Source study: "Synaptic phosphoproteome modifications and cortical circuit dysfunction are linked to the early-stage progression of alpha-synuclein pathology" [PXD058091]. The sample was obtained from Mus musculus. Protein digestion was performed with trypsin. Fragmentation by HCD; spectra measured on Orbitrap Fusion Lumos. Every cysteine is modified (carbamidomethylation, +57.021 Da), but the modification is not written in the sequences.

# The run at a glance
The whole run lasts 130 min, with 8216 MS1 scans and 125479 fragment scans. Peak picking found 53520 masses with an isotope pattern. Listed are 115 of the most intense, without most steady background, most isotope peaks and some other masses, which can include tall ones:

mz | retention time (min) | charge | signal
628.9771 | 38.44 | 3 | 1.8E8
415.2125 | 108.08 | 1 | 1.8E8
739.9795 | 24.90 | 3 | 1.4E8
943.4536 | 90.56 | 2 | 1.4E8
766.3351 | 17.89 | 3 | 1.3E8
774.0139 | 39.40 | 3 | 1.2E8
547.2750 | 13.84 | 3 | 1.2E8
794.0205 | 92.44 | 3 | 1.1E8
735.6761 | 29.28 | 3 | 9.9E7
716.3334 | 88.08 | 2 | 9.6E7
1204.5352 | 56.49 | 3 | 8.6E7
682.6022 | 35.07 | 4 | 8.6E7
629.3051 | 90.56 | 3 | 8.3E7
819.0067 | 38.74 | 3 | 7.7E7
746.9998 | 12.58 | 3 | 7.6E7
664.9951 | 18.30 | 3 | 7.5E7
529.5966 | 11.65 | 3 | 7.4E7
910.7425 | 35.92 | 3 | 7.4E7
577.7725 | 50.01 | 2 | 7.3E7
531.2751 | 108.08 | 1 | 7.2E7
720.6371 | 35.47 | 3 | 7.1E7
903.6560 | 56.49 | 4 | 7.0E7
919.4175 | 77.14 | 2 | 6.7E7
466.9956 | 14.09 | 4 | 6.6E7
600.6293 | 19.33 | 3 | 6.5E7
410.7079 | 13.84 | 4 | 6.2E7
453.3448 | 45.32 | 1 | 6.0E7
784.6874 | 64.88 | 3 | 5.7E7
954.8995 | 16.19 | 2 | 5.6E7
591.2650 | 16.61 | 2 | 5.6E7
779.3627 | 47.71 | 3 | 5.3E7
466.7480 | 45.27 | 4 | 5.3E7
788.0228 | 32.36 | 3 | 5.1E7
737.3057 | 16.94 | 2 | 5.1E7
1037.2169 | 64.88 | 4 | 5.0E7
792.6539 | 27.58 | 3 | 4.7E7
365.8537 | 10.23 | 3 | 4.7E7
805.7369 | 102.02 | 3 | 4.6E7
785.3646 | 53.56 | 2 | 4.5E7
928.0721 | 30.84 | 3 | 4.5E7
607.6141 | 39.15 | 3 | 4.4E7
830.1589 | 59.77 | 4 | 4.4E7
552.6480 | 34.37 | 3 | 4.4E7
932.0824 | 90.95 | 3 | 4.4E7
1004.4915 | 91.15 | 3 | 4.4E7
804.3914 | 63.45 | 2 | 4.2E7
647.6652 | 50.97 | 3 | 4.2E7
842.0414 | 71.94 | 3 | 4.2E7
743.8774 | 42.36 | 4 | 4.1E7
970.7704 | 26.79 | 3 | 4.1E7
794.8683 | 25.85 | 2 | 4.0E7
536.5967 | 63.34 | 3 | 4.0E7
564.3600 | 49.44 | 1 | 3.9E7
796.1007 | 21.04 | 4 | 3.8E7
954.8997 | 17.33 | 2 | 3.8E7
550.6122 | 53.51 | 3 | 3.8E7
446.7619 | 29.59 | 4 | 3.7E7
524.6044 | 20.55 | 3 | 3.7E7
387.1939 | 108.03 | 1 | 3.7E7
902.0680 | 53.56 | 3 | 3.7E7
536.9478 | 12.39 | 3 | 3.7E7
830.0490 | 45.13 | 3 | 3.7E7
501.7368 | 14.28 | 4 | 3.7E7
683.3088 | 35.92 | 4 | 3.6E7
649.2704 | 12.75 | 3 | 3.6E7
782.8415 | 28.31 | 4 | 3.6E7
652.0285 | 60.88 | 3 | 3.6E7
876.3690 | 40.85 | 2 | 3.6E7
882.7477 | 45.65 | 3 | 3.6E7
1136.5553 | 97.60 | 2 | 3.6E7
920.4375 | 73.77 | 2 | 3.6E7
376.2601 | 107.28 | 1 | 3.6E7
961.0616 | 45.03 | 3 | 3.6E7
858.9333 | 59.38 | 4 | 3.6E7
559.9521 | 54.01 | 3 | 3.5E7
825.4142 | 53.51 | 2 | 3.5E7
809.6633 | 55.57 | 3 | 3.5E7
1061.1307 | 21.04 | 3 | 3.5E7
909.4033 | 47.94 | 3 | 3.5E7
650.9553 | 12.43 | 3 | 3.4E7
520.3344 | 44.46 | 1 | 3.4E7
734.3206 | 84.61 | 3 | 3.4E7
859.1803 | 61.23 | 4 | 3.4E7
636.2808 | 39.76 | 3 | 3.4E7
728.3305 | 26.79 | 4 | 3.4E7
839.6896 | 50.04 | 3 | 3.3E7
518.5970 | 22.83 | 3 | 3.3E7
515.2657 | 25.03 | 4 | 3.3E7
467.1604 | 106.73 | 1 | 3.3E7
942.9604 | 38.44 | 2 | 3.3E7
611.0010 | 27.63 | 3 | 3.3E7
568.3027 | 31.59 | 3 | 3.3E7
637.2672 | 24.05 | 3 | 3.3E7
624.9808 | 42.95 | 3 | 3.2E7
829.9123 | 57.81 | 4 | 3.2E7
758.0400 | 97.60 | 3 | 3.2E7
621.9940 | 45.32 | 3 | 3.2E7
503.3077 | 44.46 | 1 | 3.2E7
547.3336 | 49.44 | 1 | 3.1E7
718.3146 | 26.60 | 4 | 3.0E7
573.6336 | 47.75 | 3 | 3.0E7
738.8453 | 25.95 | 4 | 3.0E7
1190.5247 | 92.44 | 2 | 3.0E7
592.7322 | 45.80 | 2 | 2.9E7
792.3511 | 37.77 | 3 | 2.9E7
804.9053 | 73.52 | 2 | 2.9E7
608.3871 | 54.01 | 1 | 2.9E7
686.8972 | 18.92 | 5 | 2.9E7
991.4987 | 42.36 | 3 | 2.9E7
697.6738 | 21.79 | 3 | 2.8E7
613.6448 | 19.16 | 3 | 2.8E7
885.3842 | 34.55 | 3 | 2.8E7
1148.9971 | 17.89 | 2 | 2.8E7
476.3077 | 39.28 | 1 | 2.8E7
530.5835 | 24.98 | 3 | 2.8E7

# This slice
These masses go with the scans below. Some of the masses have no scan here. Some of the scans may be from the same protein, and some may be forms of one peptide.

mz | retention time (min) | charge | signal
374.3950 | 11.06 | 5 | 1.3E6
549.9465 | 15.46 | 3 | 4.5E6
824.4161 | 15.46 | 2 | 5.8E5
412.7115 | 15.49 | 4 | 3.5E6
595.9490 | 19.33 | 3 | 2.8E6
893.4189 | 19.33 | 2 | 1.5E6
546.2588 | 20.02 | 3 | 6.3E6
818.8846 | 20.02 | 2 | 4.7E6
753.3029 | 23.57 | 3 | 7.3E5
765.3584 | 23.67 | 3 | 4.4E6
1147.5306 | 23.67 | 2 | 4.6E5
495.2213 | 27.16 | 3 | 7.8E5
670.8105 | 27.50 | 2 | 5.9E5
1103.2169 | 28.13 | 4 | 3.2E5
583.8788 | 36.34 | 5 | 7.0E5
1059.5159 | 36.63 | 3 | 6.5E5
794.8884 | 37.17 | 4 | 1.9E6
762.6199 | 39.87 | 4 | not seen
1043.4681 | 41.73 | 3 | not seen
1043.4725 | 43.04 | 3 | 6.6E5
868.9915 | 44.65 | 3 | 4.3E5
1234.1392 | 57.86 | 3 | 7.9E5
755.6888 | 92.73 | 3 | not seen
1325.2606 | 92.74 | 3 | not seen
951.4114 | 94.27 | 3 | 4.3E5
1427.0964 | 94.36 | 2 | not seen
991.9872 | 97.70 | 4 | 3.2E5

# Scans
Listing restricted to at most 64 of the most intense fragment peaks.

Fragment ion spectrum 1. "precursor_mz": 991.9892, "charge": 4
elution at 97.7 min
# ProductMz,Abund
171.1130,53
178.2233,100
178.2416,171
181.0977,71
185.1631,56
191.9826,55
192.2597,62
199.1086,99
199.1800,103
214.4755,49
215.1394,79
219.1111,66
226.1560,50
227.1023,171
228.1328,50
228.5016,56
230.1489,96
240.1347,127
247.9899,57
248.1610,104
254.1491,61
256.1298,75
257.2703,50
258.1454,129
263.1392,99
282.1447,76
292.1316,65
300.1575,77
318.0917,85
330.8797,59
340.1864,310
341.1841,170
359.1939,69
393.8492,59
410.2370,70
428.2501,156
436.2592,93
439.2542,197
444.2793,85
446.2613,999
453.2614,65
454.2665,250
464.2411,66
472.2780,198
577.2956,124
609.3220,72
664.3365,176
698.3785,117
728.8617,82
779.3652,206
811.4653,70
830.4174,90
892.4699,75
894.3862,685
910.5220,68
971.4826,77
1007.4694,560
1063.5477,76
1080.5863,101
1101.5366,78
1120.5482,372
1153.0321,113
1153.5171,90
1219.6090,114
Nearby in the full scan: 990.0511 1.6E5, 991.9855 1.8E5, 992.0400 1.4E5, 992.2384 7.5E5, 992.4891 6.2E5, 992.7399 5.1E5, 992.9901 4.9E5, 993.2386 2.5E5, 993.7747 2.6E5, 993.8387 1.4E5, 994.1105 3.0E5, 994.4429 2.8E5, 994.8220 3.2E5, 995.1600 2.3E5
Potential peptides: {"LGSLTPEIVSTPSS[+79.9663]PEEEDKSILNAAVLIDDSMPTTK": "low, 40%", "LGSLTPEIVST[+79.9663]PSSPEEEDKSILNAAVLIDDSMPTTK": "very low, 20%", "LGSLTPEIVS[+79.9663]TPSSPEEEDKSILNAAVLIDDSMPTTK": "very low, 10%", "LGSLTPEIVSTPS[+79.9663]SPEEEDKSILNAAVLIDDSMPTTK": "very low, 10%", "other": "very low, 20%"}
Source protein: UBX domain-containing protein 2B (Ubxn2b, Q0KL01), if the peptide is right
Explained peaks for the leading candidate:
* 446.26 = y4
* 894.39 = y8
* 1007.47 = y9
* 1120.55 = y10
* 340.19 = internal-PEI
* 454.27 = b5-H2O
* 779.37 = y7
* 472.28 = b5
* 439.25 = internal-PEIV
* 664.34 = y6
* 227.10 = internal-PE
* 428.25 = y4-H2O
* 258.15 = b3
* 240.13 = b3-H2O
* 577.30 = y5
* 698.38 = b7
* 1219.61 = y11
* 248.16 = y2
* 1080.59 = b11-H2O
* 199.11 = internal-TP
* 230.15 = a3
* 318.09 = internal-DDS
* 444.28 = a5
* 215.14 = internal-LT
* 300.16 = internal-PTT
* 282.14 = internal-PTT-H2O
* 181.10 = internal-TP-H2O
* 811.47 = b8
* 359.19 = internal-GSLT
* 910.52 = b9
* 171.11 = b2
* 228.13 = internal-LN

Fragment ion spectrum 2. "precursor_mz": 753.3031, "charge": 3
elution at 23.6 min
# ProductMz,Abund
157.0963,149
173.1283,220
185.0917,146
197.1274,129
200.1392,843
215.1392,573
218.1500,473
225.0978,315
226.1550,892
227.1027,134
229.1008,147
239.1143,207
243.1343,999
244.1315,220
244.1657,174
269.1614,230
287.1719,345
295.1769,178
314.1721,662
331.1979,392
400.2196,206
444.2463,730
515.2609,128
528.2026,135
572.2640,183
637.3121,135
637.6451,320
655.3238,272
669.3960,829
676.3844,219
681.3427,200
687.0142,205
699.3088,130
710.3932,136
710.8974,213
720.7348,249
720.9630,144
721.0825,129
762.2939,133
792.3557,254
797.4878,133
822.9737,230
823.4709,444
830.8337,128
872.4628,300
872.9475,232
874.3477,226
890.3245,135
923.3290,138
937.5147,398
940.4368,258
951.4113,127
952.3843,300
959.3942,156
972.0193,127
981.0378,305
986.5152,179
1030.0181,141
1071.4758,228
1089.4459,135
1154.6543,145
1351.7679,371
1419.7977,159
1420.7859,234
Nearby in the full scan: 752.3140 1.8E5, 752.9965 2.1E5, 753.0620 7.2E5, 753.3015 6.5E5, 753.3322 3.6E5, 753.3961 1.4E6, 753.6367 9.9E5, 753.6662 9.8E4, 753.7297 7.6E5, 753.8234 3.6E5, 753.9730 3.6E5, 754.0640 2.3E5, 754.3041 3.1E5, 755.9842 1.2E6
Potential peptides: {"LEAVSHTSDMHCGYGDS[+79.9663]PSK": "high, 95%"}
Source protein: Adenylyl cyclase-associated protein 1 (Cap1, P40124)
Explained peaks:
* 243.13 = b2
* 314.17 = b3
* 215.14 = a2
* 331.20 = y3
* 952.38 = y9-H3PO4
* 940.44 = b9
* 792.36 = y8-H3PO4
* 1071.48 = b10
* 874.35 = y16-H3PO4^2
* 400.22 = y4-H3PO4
* 572.26 = y6-H3PO4
* 959.39 = y18-H3PO4^2
* 157.10 = y3-H2O^2
* 923.33 = y16^2
* 890.32 = y8
* 1089.45 = y10-H3PO4
* 762.29 = y14-H3PO4^2
* 830.83 = y15-H3PO4^2

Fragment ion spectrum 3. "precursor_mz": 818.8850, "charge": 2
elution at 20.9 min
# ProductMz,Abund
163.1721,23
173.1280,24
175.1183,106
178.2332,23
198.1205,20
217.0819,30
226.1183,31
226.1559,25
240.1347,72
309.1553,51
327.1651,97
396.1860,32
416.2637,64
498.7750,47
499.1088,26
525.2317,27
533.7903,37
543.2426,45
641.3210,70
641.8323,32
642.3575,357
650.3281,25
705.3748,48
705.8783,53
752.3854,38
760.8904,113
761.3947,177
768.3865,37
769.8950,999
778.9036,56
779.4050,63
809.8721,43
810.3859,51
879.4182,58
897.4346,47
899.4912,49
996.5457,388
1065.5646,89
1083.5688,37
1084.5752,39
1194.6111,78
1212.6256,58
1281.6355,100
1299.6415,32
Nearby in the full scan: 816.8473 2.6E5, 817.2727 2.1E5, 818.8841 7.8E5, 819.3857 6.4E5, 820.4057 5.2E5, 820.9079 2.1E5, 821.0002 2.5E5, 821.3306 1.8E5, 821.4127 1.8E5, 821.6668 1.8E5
Potential peptides: {"[+42.0106]-S[+79.9663]KSESPKEPEQLR": "low, 55%", "[+42.0106]-SKS[+79.9663]ESPKEPEQLR": "low, 40%"}
Source protein: Heterogeneous nuclear ribonucleoprotein A1 (Hnrnpa1, P49312)
Explained peaks for the leading candidate:
* 769.90 = prec-H3PO4^2
* 996.55 = y8
* 642.36 = y5
* 175.12 = y1
* 1281.64 = y11-H2O
* 327.17 = b3-H3PO4
* 1065.56 = y9-H2O
* 1194.61 = y10-H2O
* 240.13 = b2-H3PO4
* 641.32 = y11-H2O^2
* 416.26 = y3
* 1212.63 = y10
* 705.88 = y12-H2O^2 isotope
* 899.49 = y7
* 705.37 = y12-H2O^2
* 498.78 = y8^2
* 897.43 = b8-H3PO4
* 543.24 = b5-H3PO4
* 809.87 = prec-H2O^2
* 1084.58 = y9 isotope
* 533.79 = y9-NH3^2
* 1083.57 = y9
* 768.39 = b7-H3PO4
* 1299.64 = y11
* 217.08 = internal-SE
* 650.33 = y11^2
* 226.16 = internal-PK

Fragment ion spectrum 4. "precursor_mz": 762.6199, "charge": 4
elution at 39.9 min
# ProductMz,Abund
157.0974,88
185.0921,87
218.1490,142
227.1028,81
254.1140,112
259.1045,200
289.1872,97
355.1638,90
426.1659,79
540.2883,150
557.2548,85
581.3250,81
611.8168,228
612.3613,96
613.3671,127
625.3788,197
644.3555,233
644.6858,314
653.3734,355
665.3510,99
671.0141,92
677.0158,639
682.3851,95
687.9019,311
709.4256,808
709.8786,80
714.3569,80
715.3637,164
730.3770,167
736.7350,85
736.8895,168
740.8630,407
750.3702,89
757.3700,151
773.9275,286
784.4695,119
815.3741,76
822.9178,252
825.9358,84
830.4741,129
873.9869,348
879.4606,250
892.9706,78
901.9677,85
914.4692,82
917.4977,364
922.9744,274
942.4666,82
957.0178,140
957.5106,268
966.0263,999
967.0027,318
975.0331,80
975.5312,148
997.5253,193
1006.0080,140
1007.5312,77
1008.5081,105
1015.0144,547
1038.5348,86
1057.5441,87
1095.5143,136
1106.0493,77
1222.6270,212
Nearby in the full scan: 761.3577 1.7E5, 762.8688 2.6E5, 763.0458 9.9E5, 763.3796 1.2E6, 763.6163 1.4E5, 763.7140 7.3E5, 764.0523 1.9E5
Potential peptides: {"ARPSQLPEQSSSAQQNGSVSDIS[+79.9663]PVQAAK": "moderate, 80%", "ARPSQLPEQSSSAQQNGSVS[+79.9663]DISPVQAAK": "very low, 10%", "other": "very low, 10%"}
Source protein: Isoform 1 of Kinesin-like protein KIF2A (Kif2a, P28740-1) (or a close relative)
Explained peaks for the leading candidate:
* 653.37 = b6
* 879.46 = b8
* 625.38 = a6
* 997.53 = y10-H3PO4
* 540.29 = b5
* 218.15 = y2
* 1095.51 = y10
* 613.37 = y6
* 289.19 = y3
* 682.39 = y7-H3PO4
* 1007.53 = b9

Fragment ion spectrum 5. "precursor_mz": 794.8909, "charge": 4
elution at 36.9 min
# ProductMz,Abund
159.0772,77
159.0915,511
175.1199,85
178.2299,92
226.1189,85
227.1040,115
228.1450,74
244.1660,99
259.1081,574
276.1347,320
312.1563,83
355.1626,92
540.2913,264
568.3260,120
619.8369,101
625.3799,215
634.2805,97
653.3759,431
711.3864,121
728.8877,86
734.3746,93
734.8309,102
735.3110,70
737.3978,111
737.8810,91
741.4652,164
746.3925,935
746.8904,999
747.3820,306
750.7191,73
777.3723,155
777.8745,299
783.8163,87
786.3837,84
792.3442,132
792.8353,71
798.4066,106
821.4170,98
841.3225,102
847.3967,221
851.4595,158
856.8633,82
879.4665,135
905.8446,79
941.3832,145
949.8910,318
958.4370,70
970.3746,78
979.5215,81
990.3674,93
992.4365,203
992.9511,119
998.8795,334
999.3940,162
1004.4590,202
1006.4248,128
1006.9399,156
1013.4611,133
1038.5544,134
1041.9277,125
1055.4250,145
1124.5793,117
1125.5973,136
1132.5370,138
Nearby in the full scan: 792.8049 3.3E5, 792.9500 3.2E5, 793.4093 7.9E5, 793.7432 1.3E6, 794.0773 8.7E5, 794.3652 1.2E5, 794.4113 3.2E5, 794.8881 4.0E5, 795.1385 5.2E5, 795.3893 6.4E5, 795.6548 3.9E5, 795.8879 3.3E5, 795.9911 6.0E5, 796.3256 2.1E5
Potential peptides: {"ARPSQLPEQSSSAQQNGSVSDIS[+79.9663]PVQAAKK with an M+1 precursor": "very low, 20%", "ARPSQLPEQSSSAQQNGSVS[+79.9663]DISPVQAAKK with an M+1 precursor": "very low, 10%", "ARPSQLPEQSSSAQQNGS[+79.9663]VSDISPVQAAKK with an M+1 precursor": "very low, 10%", "ARPSQLPEQSSSAQQN[+0.9840]GS[+79.9663]VSDISPVQAAKK": "very low, 5%", "other": "low, 55%"}
Source protein: Isoform 1 of Kinesin-like protein KIF2A (Kif2a, P28740-1) (or a close relative), if the peptide is right
Explained peaks for the leading candidate:
* 653.38 = b6
* 540.29 = b5
* 625.38 = a6
* 741.47 = y7
* 879.47 = b8
* 798.41 = b15^2
* 734.37 = b14^2
* 228.15 = b2

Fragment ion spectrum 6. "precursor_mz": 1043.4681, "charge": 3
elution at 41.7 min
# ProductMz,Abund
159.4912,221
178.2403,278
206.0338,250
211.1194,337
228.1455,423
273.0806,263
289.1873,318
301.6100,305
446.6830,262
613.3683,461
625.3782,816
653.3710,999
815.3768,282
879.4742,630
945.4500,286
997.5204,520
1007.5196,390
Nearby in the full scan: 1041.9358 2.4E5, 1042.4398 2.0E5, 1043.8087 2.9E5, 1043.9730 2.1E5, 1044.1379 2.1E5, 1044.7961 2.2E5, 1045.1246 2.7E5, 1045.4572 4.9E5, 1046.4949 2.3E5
Potential peptides: {"ARPSQLPEQSS[+79.9663]SAQQNGSVSDIS[+79.9663]PVQAAK with an M+1 precursor": "very low, 25%", "ARPSQLPEQSSS[+79.9663]AQQNGSVSDIS[+79.9663]PVQAAK with an M+1 precursor": "very low, 20%", "ARPSQLPEQS[+79.9663]SSAQQNGSVSDIS[+79.9663]PVQAAK with an M+1 precursor": "very low, 15%", "ARPSQLPEQSSSAQQNGS[+79.9663]VSDIS[+79.9663]PVQAAK with an M+1 precursor": "very low, 15%", "other": "very low, 25%"}
Source protein: Isoform 1 of Kinesin-like protein KIF2A (Kif2a, P28740-1) (or a close relative), if the peptide is right
Explained peaks for the leading candidate:
* 653.37 = b6
* 625.38 = a6
* 879.47 = b8
* 997.52 = y10-H3PO4
* 613.37 = y6
* 228.15 = b2
* 1007.52 = b9
* 211.12 = b2-NH3
* 289.19 = y3

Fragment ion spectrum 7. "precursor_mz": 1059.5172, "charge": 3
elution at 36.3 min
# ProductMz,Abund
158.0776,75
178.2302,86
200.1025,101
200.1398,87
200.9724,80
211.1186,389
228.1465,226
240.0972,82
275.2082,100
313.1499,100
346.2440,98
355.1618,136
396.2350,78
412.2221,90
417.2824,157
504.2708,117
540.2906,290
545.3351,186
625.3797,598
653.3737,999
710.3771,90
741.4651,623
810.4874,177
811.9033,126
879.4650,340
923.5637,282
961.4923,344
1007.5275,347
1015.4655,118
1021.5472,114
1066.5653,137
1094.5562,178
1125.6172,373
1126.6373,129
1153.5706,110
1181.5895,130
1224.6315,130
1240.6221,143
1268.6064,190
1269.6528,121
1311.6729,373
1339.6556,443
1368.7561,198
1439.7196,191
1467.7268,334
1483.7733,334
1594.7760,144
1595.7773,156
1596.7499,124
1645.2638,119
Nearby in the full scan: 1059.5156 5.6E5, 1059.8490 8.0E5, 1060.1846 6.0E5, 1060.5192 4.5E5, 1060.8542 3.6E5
Potential peptides: {"ARPSQLPEQSSSAQQN[+0.9840]GSVSDIS[+79.9663]PVQAAKK": "moderate, 75%", "ARPSQLPEQSSSAQQNGSVSDIS[+79.9663]PVQAAKK with an M+1 precursor": "very low, 10%"}
Source protein: Isoform 1 of Kinesin-like protein KIF2A (Kif2a, P28740-1) (or a close relative)
Explained peaks for the leading candidate:
* 653.37 = b6
* 741.47 = y7
* 625.38 = a6
* 1339.66 = b13
* 211.12 = b2-NH3
* 1125.62 = y11-H3PO4
* 1311.67 = a13
* 1007.53 = b9
* 879.47 = b8
* 1467.73 = b14
* 1483.77 = y15-H3PO4
* 540.29 = b5
* 923.56 = y9-H3PO4
* 228.15 = b2
* 1368.76 = y14-H3PO4
* 1439.72 = a14
* 1268.61 = b12
* 545.34 = y5
* 1094.56 = b10
* 810.49 = y8-H3PO4
* 417.28 = y4
* 1595.78 = b15
* 1240.62 = a12
* 1066.57 = a10
* 355.16 = internal-PEQ
* 1181.59 = b11
* 504.27 = b9^2
* 1021.55 = y9
* 200.10 = internal-AQ
* 313.15 = internal-PSQ
* 275.21 = y2
* 346.24 = y3
* 412.22 = b4
* 200.14 = internal-AK

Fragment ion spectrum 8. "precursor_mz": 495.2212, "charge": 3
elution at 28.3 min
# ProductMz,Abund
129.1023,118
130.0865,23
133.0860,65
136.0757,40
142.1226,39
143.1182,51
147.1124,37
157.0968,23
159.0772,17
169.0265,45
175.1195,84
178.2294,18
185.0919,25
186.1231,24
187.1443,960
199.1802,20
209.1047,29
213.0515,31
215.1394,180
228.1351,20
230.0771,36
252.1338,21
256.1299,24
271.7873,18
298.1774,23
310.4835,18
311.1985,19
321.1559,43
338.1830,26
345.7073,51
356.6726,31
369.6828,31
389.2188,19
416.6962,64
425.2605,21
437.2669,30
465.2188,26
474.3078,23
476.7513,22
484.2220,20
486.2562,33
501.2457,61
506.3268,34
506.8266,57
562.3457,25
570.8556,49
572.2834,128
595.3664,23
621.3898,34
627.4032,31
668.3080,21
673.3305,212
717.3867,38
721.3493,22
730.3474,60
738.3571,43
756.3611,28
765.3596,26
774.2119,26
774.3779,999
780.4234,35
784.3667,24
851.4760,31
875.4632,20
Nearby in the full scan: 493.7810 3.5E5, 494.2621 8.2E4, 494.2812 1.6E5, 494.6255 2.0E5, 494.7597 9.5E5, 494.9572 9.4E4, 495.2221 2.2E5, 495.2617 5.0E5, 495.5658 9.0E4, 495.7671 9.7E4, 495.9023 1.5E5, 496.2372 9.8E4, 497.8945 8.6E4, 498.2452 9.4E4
Potential peptides: unknown

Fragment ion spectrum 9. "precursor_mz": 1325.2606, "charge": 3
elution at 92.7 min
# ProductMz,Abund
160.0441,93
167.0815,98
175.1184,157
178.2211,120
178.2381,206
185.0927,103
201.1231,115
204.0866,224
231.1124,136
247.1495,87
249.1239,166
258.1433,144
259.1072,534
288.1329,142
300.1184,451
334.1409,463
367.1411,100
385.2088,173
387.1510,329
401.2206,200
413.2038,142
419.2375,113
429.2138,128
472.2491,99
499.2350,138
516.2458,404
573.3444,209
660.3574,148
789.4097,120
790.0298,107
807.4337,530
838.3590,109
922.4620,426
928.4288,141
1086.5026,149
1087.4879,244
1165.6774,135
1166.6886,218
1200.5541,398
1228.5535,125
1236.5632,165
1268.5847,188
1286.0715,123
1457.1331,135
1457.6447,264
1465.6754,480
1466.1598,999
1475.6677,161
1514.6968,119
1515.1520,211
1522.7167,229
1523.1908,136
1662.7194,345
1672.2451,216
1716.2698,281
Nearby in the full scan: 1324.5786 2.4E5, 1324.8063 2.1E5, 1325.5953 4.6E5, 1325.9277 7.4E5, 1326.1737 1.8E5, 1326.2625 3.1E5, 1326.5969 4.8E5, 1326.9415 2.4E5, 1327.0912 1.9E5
Potential peptides: {"EFGISPSDIPFSQGGGSRPDLS[+79.9663]PSYDYDDFSPSITR": "low, 55%", "EFGISPSDIPFS[+79.9663]QGGGSRPDLSPSYDYDDFSPSITR": "very low, 15%", "EFGISPSDIPFSQGGGS[+79.9663]RPDLSPSYDYDDFSPSITR": "very low, 10%", "EFGIS[+79.9663]PSDIPFSQGGGSRPDLSPSYDYDDFSPSITR": "very low, 5%", "other": "very low, 15%"}
Source protein: Isoform 1 of Kinesin-like protein KIF2A (Kif2a, P28740-1)
Explained peaks for the leading candidate:
* 259.11 = b2-H2O
* 807.43 = y7
* 1465.68 = y27-H3PO4^2
* 334.14 = b3
* 300.12 = internal-PSD
* 922.46 = y8
* 516.25 = b5-H2O
* 1200.55 = y10
* 1662.72 = y14
* 387.15 = internal-SPSD
* 1457.64 = y26-H2O^2 isotope
* 1672.25 = y30^2
* 573.34 = y5
* 385.21 = internal-ISPS
* 249.12 = a2
* 175.12 = y1
* 660.36 = y6
* 258.14 = internal-GIS
* 413.20 = internal-PSDI
* 928.43 = b9-H2O
* 1457.13 = y26-H2O^2
* 429.21 = b4-H2O
* 789.41 = y7-H2O
* 201.12 = internal-IS
* 185.09 = internal-SP
* 167.08 = internal-SP-H2O

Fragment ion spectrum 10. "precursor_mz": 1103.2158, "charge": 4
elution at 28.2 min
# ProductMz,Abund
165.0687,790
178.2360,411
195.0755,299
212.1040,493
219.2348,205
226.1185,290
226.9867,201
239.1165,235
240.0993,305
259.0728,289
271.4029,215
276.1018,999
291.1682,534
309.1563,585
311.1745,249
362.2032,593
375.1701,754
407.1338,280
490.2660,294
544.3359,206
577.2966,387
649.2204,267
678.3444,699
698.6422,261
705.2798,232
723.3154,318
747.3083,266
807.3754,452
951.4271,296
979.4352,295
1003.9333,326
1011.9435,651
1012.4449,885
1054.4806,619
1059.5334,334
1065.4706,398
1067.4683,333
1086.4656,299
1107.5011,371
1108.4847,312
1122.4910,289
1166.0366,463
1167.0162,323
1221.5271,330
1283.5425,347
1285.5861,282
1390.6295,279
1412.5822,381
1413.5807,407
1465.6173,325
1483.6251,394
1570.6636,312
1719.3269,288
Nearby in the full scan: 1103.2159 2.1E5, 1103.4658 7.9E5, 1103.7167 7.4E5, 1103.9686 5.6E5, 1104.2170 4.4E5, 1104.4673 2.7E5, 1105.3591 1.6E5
Potential peptides: {"M[+15.9949]QVDQEEPHTEEQQQQPQT[+79.9663]PAENKAESEEMETSQAGSK": "moderate, 80%", "M[+15.9949]QVDQEEPHT[+79.9663]EEQQQQPQTPAENKAESEEMETSQAGSK": "very low, 10%"}
Source protein: Heat shock 70 kDa protein 4 (Hspa4, Q61316)
Explained peaks for the leading candidate:
* 276.10 = b2
* 1012.44 = y19^2 isotope
* 375.17 = b3
* 678.34 = y7
* 1011.94 = y19^2
* 362.20 = y4
* 291.17 = y3
* 212.10 = b2-CH4SO
* 1166.04 = y22-H3PO4^2
* 807.38 = y8
* 1413.58 = y13 isotope
* 1483.63 = y14
* 577.30 = y6
* 1412.58 = y13
* 1283.54 = y12
* 1067.47 = y10
* 1465.62 = y14-H2O
* 490.27 = y5
* 259.07 = b2-NH3
* 407.13 = internal-PQT[+79.9663]
* 747.31 = b6
* 311.17 = b3-CH4SO

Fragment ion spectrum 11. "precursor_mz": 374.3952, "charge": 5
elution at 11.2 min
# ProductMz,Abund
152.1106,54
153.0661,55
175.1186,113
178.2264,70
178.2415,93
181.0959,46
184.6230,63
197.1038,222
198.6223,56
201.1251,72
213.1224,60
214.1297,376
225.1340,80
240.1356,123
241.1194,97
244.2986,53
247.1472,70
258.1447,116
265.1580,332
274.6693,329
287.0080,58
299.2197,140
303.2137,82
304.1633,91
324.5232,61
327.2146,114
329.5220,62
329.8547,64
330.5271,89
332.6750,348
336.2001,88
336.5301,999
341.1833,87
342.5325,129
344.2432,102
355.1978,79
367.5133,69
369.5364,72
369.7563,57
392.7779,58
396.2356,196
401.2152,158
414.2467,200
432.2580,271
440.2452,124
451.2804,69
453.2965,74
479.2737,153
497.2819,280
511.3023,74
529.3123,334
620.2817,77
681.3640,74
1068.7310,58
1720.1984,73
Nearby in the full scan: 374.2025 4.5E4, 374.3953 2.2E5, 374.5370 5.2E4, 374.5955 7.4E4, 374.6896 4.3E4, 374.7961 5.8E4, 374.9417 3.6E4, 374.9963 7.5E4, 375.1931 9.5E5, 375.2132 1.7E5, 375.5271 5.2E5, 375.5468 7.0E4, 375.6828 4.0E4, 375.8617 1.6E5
Potential peptides: {"VHVNSVNPNYTGGEPKR": "moderate, 80%", "VHVNSVNPNYTGGPEKR": "very low, 10%"}
Source protein: Homeobox protein Hox-D4 (Hoxd4, P10628), if the peptide is right
Explained peaks for the leading candidate:
* 529.31 = y4
* 265.16 = y4^2
* 175.12 = y1
* 336.20 = b3
* 303.21 = y2
* 511.30 = y4-H2O
* 152.11 = y2^2

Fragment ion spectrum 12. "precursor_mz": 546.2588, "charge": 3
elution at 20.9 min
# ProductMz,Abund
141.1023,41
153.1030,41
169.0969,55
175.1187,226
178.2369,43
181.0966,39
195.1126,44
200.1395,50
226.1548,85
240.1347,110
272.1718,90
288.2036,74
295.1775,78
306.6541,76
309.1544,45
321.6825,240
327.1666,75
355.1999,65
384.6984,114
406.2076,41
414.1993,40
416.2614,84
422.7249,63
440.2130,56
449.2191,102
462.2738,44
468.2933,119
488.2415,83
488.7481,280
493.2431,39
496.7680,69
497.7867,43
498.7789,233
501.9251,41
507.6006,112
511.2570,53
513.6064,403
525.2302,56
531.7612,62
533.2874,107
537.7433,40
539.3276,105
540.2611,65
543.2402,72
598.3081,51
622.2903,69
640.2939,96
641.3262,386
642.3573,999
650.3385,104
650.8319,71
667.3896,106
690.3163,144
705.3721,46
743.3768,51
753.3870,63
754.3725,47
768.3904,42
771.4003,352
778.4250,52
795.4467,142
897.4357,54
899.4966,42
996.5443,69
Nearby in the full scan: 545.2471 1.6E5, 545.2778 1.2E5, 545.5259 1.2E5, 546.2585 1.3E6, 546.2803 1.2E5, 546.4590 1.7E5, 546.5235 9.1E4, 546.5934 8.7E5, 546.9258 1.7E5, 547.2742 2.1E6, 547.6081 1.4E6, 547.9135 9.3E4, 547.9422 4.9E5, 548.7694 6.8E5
Potential peptides: {"[+42.0106]-SKSES[+79.9663]PKEPEQLR": "high, 95%"}
Source protein: Heterogeneous nuclear ribonucleoprotein A1 (Hnrnpa1, P49312)
Explained peaks:
* 642.36 = y5
* 641.33 = y11-H3PO4^2
* 771.40 = y6
* 321.68 = y5^2
* 498.78 = y8^2
* 175.12 = y1
* 690.32 = y11^2
* 384.70 = b7-H3PO4^2
* 240.13 = b2-H2O
* 533.29 = y9-H3PO4^2
* 449.22 = b8-H3PO4^2
* 640.29 = b6-H3PO4
* 226.15 = internal-PK
* 416.26 = y3
* 327.17 = b3-H2O
* 288.20 = y2
* 543.24 = b5-H3PO4
* 996.54 = y8
* 540.26 = prec-H2O^3
* 355.20 = internal-PKE
* 753.39 = y6-H2O
* 897.44 = b8-H3PO4
* 705.37 = y12-H3PO4^2
* 768.39 = b7-H3PO4
* 899.50 = y7

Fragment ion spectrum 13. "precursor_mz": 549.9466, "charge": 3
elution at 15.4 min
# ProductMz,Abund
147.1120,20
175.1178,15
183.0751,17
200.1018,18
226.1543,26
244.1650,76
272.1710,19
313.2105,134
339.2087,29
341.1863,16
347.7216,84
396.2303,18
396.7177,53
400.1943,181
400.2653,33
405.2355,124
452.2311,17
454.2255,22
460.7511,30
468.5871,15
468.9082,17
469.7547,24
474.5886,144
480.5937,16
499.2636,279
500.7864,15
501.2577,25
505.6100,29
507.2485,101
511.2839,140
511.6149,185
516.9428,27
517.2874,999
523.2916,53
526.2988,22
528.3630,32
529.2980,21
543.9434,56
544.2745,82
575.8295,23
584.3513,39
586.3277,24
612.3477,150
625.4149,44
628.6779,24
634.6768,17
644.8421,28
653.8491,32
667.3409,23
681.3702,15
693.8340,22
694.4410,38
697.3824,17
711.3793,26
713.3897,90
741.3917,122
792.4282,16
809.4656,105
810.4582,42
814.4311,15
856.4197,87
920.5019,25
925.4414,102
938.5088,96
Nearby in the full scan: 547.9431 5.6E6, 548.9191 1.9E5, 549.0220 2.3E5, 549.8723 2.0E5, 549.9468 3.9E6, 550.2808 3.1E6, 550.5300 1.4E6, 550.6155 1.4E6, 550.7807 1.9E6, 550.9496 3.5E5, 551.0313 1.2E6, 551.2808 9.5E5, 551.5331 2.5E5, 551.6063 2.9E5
Potential peptides: {"RAGDVLEDS[+79.9663]PKRPK": "very high, 99%"}
Source protein: Hepatoma-derived growth factor (Hdgf, P51859)
Explained peaks:
* 517.29 = prec-H3PO4^3
* 499.26 = b5
* 400.19 = b4
* 612.35 = b6
* 313.21 = y5^2
* 405.24 = y7-H3PO4^2
* 741.39 = b7
* 809.47 = y7-H3PO4
* 925.44 = b9-H3PO4
* 938.51 = y8-H3PO4
* 856.42 = b8
* 347.72 = y6-H3PO4^2
* 544.27 = prec-NH3^3
* 244.17 = y2
* 543.94 = prec-H2O^3
* 625.41 = y5
* 584.35 = a6
* 694.44 = y6-H3PO4
* 400.27 = y3
* 653.85 = b12-H3PO4^2
* 528.36 = y4
* 226.15 = y2-H2O
* 469.75 = y8-H3PO4^2
* 575.83 = y10-H3PO4^2
* 454.23 = y7^2
* 526.30 = y9-H3PO4^2
* 693.83 = b12-H2O^2
* 147.11 = y1
* 697.38 = y13-H3PO4^2

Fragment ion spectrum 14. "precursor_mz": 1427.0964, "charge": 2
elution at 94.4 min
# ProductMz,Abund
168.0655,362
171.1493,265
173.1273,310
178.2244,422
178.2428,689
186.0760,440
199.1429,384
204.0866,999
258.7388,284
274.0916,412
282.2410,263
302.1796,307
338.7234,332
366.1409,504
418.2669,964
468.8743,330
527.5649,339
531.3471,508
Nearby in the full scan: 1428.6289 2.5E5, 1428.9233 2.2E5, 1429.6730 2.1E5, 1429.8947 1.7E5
Potential peptides: {"VVIDS[+79.9663]DT[+79.9663]EDSGSDEN[+0.9840]LDQELLSLAK": "very low, 25%", "VVIDSDTEDS[+79.9663]GS[+79.9663]DENLDQELLSLAK with an M+1 precursor": "very low, 5%", "VVIDS[+79.9663]DTEDSGS[+79.9663]DENLDQELLSLAK with an M+1 precursor": "very low, 5%", "VVIDS[+79.9663]DTEDS[+79.9663]GSDENLDQELLSLAK with an M+1 precursor": "very low, 5%", "other": "low, 60%"}
Source protein: RNA polymerase-associated protein RTF1 homolog (Rtf1, A2AQ19), if the peptide is right
Explained peaks for the leading candidate:
* 418.27 = y4
* 531.35 = y5
* 199.14 = b2
* 171.15 = a2

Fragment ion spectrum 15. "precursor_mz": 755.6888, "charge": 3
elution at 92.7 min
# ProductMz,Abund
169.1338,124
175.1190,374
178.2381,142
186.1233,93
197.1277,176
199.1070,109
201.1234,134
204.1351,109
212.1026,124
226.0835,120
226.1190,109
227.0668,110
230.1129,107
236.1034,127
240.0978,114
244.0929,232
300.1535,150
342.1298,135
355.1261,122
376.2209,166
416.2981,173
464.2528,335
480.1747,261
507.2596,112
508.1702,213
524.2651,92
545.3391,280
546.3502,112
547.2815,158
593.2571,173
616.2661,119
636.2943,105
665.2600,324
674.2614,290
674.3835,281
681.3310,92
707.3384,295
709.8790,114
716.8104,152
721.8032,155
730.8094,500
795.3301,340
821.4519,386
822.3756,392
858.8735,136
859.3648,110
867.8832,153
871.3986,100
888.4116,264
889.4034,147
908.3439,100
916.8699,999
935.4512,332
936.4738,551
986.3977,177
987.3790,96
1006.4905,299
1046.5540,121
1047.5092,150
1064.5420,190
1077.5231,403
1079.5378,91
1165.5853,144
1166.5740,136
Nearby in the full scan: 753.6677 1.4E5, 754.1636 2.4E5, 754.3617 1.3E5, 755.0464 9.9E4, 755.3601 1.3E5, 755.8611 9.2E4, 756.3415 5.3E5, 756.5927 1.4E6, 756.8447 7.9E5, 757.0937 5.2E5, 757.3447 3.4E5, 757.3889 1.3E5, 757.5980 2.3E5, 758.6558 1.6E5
Potential peptides: unidentified

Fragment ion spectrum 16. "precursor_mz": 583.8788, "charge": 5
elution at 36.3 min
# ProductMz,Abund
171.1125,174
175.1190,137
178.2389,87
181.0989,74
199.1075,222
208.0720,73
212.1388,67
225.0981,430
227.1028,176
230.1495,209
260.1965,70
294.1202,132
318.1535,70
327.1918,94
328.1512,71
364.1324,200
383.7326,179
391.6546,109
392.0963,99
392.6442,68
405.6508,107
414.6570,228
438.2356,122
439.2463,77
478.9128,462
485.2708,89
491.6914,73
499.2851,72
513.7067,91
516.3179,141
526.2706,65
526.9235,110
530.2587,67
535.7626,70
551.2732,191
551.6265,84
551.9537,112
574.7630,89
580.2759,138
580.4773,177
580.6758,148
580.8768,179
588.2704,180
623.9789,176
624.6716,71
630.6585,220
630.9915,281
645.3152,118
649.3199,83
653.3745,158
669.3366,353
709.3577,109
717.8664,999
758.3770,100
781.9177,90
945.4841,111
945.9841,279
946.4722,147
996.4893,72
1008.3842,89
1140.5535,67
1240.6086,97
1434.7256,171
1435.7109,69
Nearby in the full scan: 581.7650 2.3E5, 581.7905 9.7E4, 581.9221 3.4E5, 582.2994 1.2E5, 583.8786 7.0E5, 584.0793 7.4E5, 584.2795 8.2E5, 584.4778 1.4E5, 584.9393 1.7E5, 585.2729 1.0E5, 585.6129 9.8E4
Potential peptides: {"SHS[+79.9663]PTHTPTPETKPPTEDELHQQIK": "very high, 98%"}
Source protein: Regulator of G-protein signaling 7 (Rgs7, O54829)
Explained peaks:
* 717.87 = y12^2
* 478.91 = y12^3
* 225.10 = b2
* 669.34 = y11^2
* 630.99 = y16^3 isotope
* 414.66 = b7^2
* 199.11 = internal-PT
* 630.66 = y16^3
* 230.15 = internal-TK
* 364.13 = b6^2
* 383.73 = y6^2
* 580.88 = prec-NH3^5 2nd isotope
* 580.48 = prec-NH3^5
* 227.10 = internal-PE
* 171.11 = internal-PT-CO
* 1434.73 = y12
* 653.37 = y5
* 580.68 = prec-NH3^5 isotope
* 516.32 = y4
* 580.28 = prec-H2O^5
* 294.12 = b3-H3PO4
* 945.48 = y16^2
* 709.36 = y12-NH3^2
* 405.65 = b7-H2O^2
* 392.10 = b3
* 1240.61 = y10
* 327.19 = y5^2
* 513.71 = b9^2
* 781.92 = y13^2
* 1008.38 = b9-H2O
* 439.25 = y7-H2O^2
* 181.10 = internal-PT-H2O
* 499.29 = y4-NH3
* 328.15 = internal-TPE
* 260.20 = y2
* 212.14 = internal-TK-H2O

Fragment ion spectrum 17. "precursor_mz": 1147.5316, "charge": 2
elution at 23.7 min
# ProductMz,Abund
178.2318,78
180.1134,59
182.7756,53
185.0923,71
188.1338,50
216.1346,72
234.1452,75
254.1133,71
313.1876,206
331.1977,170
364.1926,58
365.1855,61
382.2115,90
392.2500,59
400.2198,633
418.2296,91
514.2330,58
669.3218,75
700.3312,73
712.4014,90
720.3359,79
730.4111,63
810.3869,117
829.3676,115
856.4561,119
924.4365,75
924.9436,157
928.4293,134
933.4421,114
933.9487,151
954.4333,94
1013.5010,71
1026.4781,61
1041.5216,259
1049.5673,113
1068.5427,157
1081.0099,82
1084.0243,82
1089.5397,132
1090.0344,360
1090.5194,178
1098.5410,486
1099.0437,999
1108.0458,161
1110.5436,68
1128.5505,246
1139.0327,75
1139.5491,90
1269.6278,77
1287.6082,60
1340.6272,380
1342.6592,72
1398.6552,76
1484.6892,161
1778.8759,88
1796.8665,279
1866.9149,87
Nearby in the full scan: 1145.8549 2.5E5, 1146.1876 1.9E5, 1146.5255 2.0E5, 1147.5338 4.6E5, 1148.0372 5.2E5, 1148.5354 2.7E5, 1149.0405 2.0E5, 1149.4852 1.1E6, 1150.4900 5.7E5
Potential peptides: {"SPERTEEVLSPDGSPSKS[+79.9663]PSK": "high, 85%", "SPERTEEVLSPDGSPS[+79.9663]KSPSK": "very low, 10%"}
Source protein: Gamma-adducin (Add3, Q9QYB5)
Explained peaks for the leading candidate:
* 1099.04 = prec-H3PO4^2 isotope
* 400.22 = y4-H3PO4
* 1098.54 = prec-H3PO4^2
* 1340.63 = b12
* 1796.87 = b17
* 1041.52 = b9
* 1128.55 = b10
* 313.19 = y3-H2O
* 331.20 = y3
* 1484.69 = b14
* 1068.54 = y11-H3PO4
* 933.95 = b18-H3PO4^2 isotope
* 928.43 = b8
* 856.46 = y9-H3PO4
* 829.37 = b7
* 933.44 = b18-H3PO4^2
* 954.43 = y9
* 712.40 = y7-H3PO4
* 1778.88 = b17-H2O
* 234.15 = y2
* 700.33 = b6
* 216.13 = y2-H2O
* 185.09 = b2
* 1110.54 = b10-H2O

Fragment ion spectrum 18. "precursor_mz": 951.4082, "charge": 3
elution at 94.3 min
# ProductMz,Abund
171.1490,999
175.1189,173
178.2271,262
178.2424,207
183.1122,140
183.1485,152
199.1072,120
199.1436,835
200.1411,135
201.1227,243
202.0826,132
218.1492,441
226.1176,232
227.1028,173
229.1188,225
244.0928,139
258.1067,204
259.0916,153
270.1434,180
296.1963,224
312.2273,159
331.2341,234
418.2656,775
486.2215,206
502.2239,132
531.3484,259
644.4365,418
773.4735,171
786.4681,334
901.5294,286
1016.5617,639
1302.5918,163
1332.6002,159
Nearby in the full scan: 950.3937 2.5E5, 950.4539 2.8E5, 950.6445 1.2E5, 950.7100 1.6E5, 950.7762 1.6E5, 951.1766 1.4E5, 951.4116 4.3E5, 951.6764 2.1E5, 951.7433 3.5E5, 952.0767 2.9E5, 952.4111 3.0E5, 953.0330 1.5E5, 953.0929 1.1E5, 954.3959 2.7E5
Potential peptides: {"VVIDSDTEDS[+79.9663]GS[+79.9663]DENLDQELLSLAK": "very low, 20%", "VVIDS[+79.9663]DTEDS[+79.9663]GSDENLDQELLSLAK": "very low, 15%", "VVIDS[+79.9663]DTEDSGS[+79.9663]DENLDQELLSLAK": "very low, 15%", "VVIDSDT[+79.9663]EDS[+79.9663]GSDENLDQELLSLAK": "very low, 10%", "other": "low, 40%"}
Source protein: RNA polymerase-associated protein RTF1 homolog (Rtf1, A2AQ19), if the peptide is right
Explained peaks for the leading candidate:
* 171.15 = a2
* 199.14 = b2
* 418.27 = y4
* 1016.56 = y9
* 218.15 = y2
* 644.44 = y6
* 901.53 = y8
* 531.35 = y5
* 201.12 = y2-NH3
* 331.23 = y3
* 229.12 = internal-ID
* 486.22 = internal-LDQE
* 258.11 = internal-QE
* 773.47 = y7
* 312.23 = b3
* 244.09 = internal-EN

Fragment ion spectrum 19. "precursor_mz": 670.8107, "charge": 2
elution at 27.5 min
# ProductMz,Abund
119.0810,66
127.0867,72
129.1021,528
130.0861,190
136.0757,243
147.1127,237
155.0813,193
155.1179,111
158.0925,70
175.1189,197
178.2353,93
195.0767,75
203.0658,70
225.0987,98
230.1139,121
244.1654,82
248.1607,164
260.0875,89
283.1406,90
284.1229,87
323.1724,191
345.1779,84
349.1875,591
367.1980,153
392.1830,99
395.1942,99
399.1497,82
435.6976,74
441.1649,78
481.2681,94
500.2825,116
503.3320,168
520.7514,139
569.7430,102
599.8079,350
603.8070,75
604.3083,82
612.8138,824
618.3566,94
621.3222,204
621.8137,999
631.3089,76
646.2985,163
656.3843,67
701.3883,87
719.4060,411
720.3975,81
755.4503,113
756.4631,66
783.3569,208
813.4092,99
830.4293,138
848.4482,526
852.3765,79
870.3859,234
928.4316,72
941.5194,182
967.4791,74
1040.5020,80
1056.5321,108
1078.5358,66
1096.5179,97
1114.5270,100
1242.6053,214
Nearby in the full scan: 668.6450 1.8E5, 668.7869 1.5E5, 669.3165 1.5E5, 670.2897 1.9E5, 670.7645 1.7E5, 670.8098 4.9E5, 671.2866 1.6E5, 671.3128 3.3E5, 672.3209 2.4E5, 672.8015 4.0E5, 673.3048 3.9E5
Potential peptides: {"[-17.0265]-QT[+79.9663]SIETDRVTK": "moderate, 70%", "[-17.0265]-QTS[+79.9663]IETDRVTK": "very low, 25%"}
Source protein: Rab5 GDP/GTP exchange factor (Rabgef1, Q9JM13)
Explained peaks for the leading candidate:
* 129.10 = y1-H2O
* 848.45 = y7
* 719.41 = y6
* 147.11 = y1
* 130.09 = y1-NH3
* 503.33 = y4
* 248.16 = y2
* 830.43 = y7-H2O
* 395.19 = b4-H3PO4
* 1096.52 = b10-H3PO4
* 481.27 = y8^2
* 618.36 = y5
* 701.39 = y6-H2O
* 195.08 = b2-H3PO4

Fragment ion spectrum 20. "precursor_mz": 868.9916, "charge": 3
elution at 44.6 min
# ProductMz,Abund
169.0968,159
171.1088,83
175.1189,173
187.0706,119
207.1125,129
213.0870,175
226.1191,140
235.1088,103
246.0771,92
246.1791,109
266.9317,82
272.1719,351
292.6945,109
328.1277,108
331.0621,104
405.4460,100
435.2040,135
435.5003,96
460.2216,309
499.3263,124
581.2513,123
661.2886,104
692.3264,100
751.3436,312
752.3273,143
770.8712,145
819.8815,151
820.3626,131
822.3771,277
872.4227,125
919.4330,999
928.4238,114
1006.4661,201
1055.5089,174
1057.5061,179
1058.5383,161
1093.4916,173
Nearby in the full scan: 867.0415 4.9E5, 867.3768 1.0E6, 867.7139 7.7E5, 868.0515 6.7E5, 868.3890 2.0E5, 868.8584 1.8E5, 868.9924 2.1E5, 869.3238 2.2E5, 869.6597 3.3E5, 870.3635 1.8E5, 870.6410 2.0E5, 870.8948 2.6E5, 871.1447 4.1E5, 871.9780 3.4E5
Potential peptides: {"ETCS[+79.9663]PVS[+79.9663]EGEEFSSPATNTCGAK": "low, 50%", "ET[+79.9663]CS[+79.9663]PVSEGEEFSSPATNTCGAK": "very low, 30%", "ET[+79.9663]CSPVS[+79.9663]EGEEFSSPATNTCGAK": "very low, 5%", "other": "very low, 15%"}
Source protein: Solute carrier family 7 member 14 (Slc7a14, Q8BXR1)
Explained peaks for the leading candidate:
* 919.43 = y9
* 751.34 = y7
* 460.22 = y9^2
* 822.38 = y8
* 1006.47 = y10
* 213.09 = b2-H2O
* 1093.49 = y11
* 169.10 = internal-PA
* 435.20 = y4
* 207.11 = internal-FS-CO
* 187.07 = internal-EG
* 235.11 = internal-FS

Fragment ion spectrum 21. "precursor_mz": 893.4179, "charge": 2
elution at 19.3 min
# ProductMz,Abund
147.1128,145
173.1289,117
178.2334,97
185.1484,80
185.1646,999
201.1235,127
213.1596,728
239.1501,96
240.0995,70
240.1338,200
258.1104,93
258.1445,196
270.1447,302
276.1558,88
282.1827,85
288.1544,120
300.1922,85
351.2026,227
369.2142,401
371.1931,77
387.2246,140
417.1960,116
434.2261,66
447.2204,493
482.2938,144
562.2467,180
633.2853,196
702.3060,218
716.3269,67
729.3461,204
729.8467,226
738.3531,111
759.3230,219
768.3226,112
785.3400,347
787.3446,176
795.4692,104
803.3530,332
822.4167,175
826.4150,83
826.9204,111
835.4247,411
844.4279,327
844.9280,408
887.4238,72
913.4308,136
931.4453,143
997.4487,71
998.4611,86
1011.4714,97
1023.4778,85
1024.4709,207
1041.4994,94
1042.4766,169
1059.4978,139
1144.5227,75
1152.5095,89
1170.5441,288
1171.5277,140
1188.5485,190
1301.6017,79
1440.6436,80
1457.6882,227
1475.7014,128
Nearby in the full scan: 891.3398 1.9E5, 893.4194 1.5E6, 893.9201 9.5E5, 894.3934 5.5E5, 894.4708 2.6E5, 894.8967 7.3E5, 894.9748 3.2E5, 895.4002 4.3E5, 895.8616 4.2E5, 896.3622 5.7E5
Potential peptides: {"VISSIEQKTS[+79.9663]ADGNEK": "high, 90%", "VISSIEQKT[+79.9663]SADGNEK": "very low, 10%"}
Source protein: 14-3-3 protein gamma (Ywhag, P61982)
Explained peaks for the leading candidate:
* 185.16 = a2
* 213.16 = b2
* 447.22 = y4
* 844.93 = prec-H3PO4^2 isotope
* 369.21 = b4-H2O
* 803.35 = y8-H3PO4
* 844.43 = prec-H3PO4^2
* 270.14 = internal-ISS-H2O
* 702.31 = y7-H3PO4
* 258.14 = y2-H2O
* 633.29 = y6
* 1188.55 = y11-H3PO4
* 562.25 = y5
* 787.34 = y14^2
* 147.11 = y1
* 482.29 = b5-H2O
* 931.45 = y9-H3PO4
* 387.22 = b4
* 1475.70 = y14-H3PO4
* 201.12 = internal-IS
* 288.15 = internal-ISS
* 173.13 = internal-IS-CO
* 417.20 = internal-SSIE
* 738.35 = y14-H3PO4^2
* 258.11 = internal-EQ
* 276.16 = y2
* 300.19 = b3
* 282.18 = b3-H2O
* 371.19 = internal-IEQ
* 240.10 = internal-EQ-H2O

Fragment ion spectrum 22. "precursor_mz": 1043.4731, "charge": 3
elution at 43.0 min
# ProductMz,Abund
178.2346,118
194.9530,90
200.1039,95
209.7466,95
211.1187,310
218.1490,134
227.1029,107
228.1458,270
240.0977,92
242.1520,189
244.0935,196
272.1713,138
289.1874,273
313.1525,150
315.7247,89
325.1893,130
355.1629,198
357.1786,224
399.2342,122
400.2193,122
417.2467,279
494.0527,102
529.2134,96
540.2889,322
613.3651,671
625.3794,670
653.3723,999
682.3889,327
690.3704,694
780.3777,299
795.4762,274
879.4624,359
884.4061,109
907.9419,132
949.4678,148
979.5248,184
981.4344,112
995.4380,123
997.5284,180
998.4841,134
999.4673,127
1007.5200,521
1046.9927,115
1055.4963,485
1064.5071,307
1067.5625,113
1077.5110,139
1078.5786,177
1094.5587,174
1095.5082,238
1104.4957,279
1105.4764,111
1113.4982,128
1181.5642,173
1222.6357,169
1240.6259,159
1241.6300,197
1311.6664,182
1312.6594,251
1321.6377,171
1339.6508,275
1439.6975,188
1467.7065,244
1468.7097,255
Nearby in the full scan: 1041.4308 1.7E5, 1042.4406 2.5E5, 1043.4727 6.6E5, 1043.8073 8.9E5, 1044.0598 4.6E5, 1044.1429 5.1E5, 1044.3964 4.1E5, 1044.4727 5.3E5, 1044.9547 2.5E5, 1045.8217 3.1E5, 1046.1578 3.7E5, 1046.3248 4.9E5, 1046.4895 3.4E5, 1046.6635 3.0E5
Potential peptides: {"ARPSQLPEQSSSAQQN[+0.9840]GS[+79.9663]VSDIS[+79.9663]PVQAAK": "moderate, 70%", "ARPSQLPEQSSSAQ[+0.9840]QNGS[+79.9663]VSDIS[+79.9663]PVQAAK": "very low, 5%", "ARPSQLPEQSSSAQQNGS[+79.9663]VSDIS[+79.9663]PVQAAK with an M+1 precursor": "very low, 5%", "other": "very low, 20%"}
Source protein: Isoform 1 of Kinesin-like protein KIF2A (Kif2a, P28740-1) (or a close relative)
Explained peaks for the leading candidate:
* 653.37 = b6
* 613.37 = y6
* 625.38 = a6
* 1007.52 = b9
* 879.46 = b8
* 682.39 = y7-H3PO4
* 540.29 = b5
* 211.12 = b2-NH3
* 780.38 = y7
* 417.25 = y4
* 1339.65 = b13
* 795.48 = y8-H3PO4
* 289.19 = y3
* 228.15 = b2
* 1468.71 = b14 isotope
* 1312.66 = a13 isotope
* 1467.71 = b14
* 1095.51 = y10
* 355.16 = internal-PEQ
* 244.09 = internal-QN[+0.9840]
* 242.15 = internal-QL
* 979.52 = a9
* 1311.67 = a13
* 997.53 = y10-H3PO4
* 1094.56 = b10
* 1321.64 = b13-H2O
* 313.15 = internal-PSQ
* 1077.51 = b10-NH3
* 218.15 = y2
* 325.19 = internal-PVQ
* 400.22 = y4-NH3
* 399.23 = y4-H2O
* 884.41 = b17^2
* 227.10 = internal-PE
* 200.10 = internal-AQ

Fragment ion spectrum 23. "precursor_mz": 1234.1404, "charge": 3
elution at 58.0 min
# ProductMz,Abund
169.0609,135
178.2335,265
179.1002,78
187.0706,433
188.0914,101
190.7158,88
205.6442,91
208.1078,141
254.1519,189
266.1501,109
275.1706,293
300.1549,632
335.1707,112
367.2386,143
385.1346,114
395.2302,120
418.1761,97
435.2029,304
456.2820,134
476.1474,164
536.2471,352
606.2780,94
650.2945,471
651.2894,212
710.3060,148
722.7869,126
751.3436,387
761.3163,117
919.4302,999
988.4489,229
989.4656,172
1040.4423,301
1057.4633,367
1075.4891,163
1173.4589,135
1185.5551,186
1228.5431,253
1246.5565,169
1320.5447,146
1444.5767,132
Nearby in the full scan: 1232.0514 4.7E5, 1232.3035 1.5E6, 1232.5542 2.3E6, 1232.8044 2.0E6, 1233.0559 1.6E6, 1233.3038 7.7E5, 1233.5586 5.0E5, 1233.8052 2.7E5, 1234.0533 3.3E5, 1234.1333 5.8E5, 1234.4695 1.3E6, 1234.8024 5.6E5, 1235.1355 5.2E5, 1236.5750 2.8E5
Potential peptides: {"EGILADCEKETCS[+79.9663]PVS[+79.9663]EGEEFSS[+79.9663]PATNTCGAK": "moderate, 75%", "EGILADCEKET[+79.9663]CS[+79.9663]PVSEGEEFSS[+79.9663]PATNTCGAK": "very low, 5%", "other": "very low, 20%"}
Source protein: Solute carrier family 7 member 14 (Slc7a14, Q8BXR1)
Explained peaks for the leading candidate:
* 919.43 = y9
* 300.15 = b3
* 650.29 = y6
* 187.07 = b2
* 751.34 = y7
* 536.25 = y5
* 435.20 = y4
* 275.17 = y3
* 1228.54 = b11-H2O
* 988.45 = y10-H3PO4
* 1246.56 = b11
* 476.15 = internal-ADCE
* 1075.49 = y11-H3PO4
* 1320.54 = y12
* 1173.46 = y11
* 169.06 = b2-H2O
* 395.23 = b4-H2O
* 418.18 = y4-NH3

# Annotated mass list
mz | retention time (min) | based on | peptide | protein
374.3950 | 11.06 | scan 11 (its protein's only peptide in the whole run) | VHVNSVNPNYTGGEPKR (uncertain) | Hoxd4, if the peptide is right (rests on one peptide)
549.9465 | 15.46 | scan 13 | RAGDVLEDS[+79.9663]PKRPK | Hdgf
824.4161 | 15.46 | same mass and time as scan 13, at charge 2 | RAGDVLEDS[+79.9663]PKRPK | Hdgf
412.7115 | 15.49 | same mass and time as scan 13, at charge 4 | RAGDVLEDS[+79.9663]PKRPK | Hdgf
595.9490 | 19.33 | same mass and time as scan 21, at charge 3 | VISSIEQKTS[+79.9663]ADGNEK (site uncertain) | Ywhag
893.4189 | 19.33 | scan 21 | VISSIEQKTS[+79.9663]ADGNEK (site uncertain) | Ywhag
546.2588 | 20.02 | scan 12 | [+42.0106]-SKSES[+79.9663]PKEPEQLR | Hnrnpa1
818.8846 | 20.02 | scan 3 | [+42.0106]-S[+79.9663]KSESPKEPEQLR (site uncertain) | Hnrnpa1
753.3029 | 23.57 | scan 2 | LEAVSHTSDMHCGYGDS[+79.9663]PSK | Cap1
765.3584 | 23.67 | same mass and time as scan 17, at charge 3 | SPERTEEVLSPDGSPSKS[+79.9663]PSK (site uncertain) | Add3
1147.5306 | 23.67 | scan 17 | SPERTEEVLSPDGSPSKS[+79.9663]PSK (site uncertain) | Add3
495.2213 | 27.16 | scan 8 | unknown | -
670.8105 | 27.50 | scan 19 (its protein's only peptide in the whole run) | [-17.0265]-QT[+79.9663]SIETDRVTK (site uncertain) | Rabgef1 (rests on one peptide)
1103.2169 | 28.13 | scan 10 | M[+15.9949]QVDQEEPHTEEQQQQPQT[+79.9663]PAENKAESEEMETSQAGSK (site uncertain) | Hspa4
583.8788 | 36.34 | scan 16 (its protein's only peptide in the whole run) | SHS[+79.9663]PTHTPTPETKPPTEDELHQQIK | Rgs7 (rests on one peptide)
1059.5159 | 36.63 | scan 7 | ARPSQLPEQSSSAQQN[+0.9840]GSVSDIS[+79.9663]PVQAAKK (uncertain) | Kif2a (or a close relative)
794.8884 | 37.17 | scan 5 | ARPSQLPEQSSSAQQNGSVSDIS[+79.9663]PVQAAKK with an M+1 precursor (only a guess) | Kif2a (or a close relative), if the peptide is right
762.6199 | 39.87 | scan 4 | ARPSQLPEQSSSAQQNGSVSDIS[+79.9663]PVQAAK (site uncertain) | Kif2a (or a close relative)
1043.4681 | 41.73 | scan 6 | ARPSQLPEQSS[+79.9663]SAQQNGSVSDIS[+79.9663]PVQAAK with an M+1 precursor (only a guess) | Kif2a (or a close relative), if the peptide is right
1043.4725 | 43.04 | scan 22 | ARPSQLPEQSSSAQQN[+0.9840]GS[+79.9663]VSDIS[+79.9663]PVQAAK (uncertain) | Kif2a (or a close relative)
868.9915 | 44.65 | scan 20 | ETCS[+79.9663]PVS[+79.9663]EGEEFSSPATNTCGAK (site uncertain) | Slc7a14
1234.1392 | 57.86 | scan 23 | EGILADCEKETCS[+79.9663]PVS[+79.9663]EGEEFSS[+79.9663]PATNTCGAK (site uncertain) | Slc7a14
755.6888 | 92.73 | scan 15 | unknown | -
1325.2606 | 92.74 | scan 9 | EFGISPSDIPFSQGGGSRPDLS[+79.9663]PSYDYDDFSPSITR (site uncertain) | Kif2a
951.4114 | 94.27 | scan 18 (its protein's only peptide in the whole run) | VVIDSDTEDS[+79.9663]GS[+79.9663]DENLDQELLSLAK (only a guess) | Rtf1, if the peptide is right (rests on one peptide)
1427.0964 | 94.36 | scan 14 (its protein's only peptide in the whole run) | VVIDS[+79.9663]DT[+79.9663]EDSGSDEN[+0.9840]LDQELLSLAK (only a guess) | Rtf1, if the peptide is right (rests on one peptide)
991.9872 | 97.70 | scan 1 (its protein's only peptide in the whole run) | LGSLTPEIVSTPSS[+79.9663]PEEEDKSILNAAVLIDDSMPTTK (only a guess) | Ubxn2b, if the peptide is right (rests on one peptide)

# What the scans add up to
- Scans 4, 7, 9 and 22: 3 peptides of Isoform 1 of Kinesin-like protein KIF2A (Kif2a, P28740-1). These scans cover residues 90-119 and 524-559 of its 716 residues. 2 of the peptides could also come from a close relative. Scans 5 and 6 may belong here too.
- Scans 20 and 23: 2 peptides of Solute carrier family 7 member 14 (Slc7a14, Q8BXR1). These scans cover residues 453-484 of its 771 residues.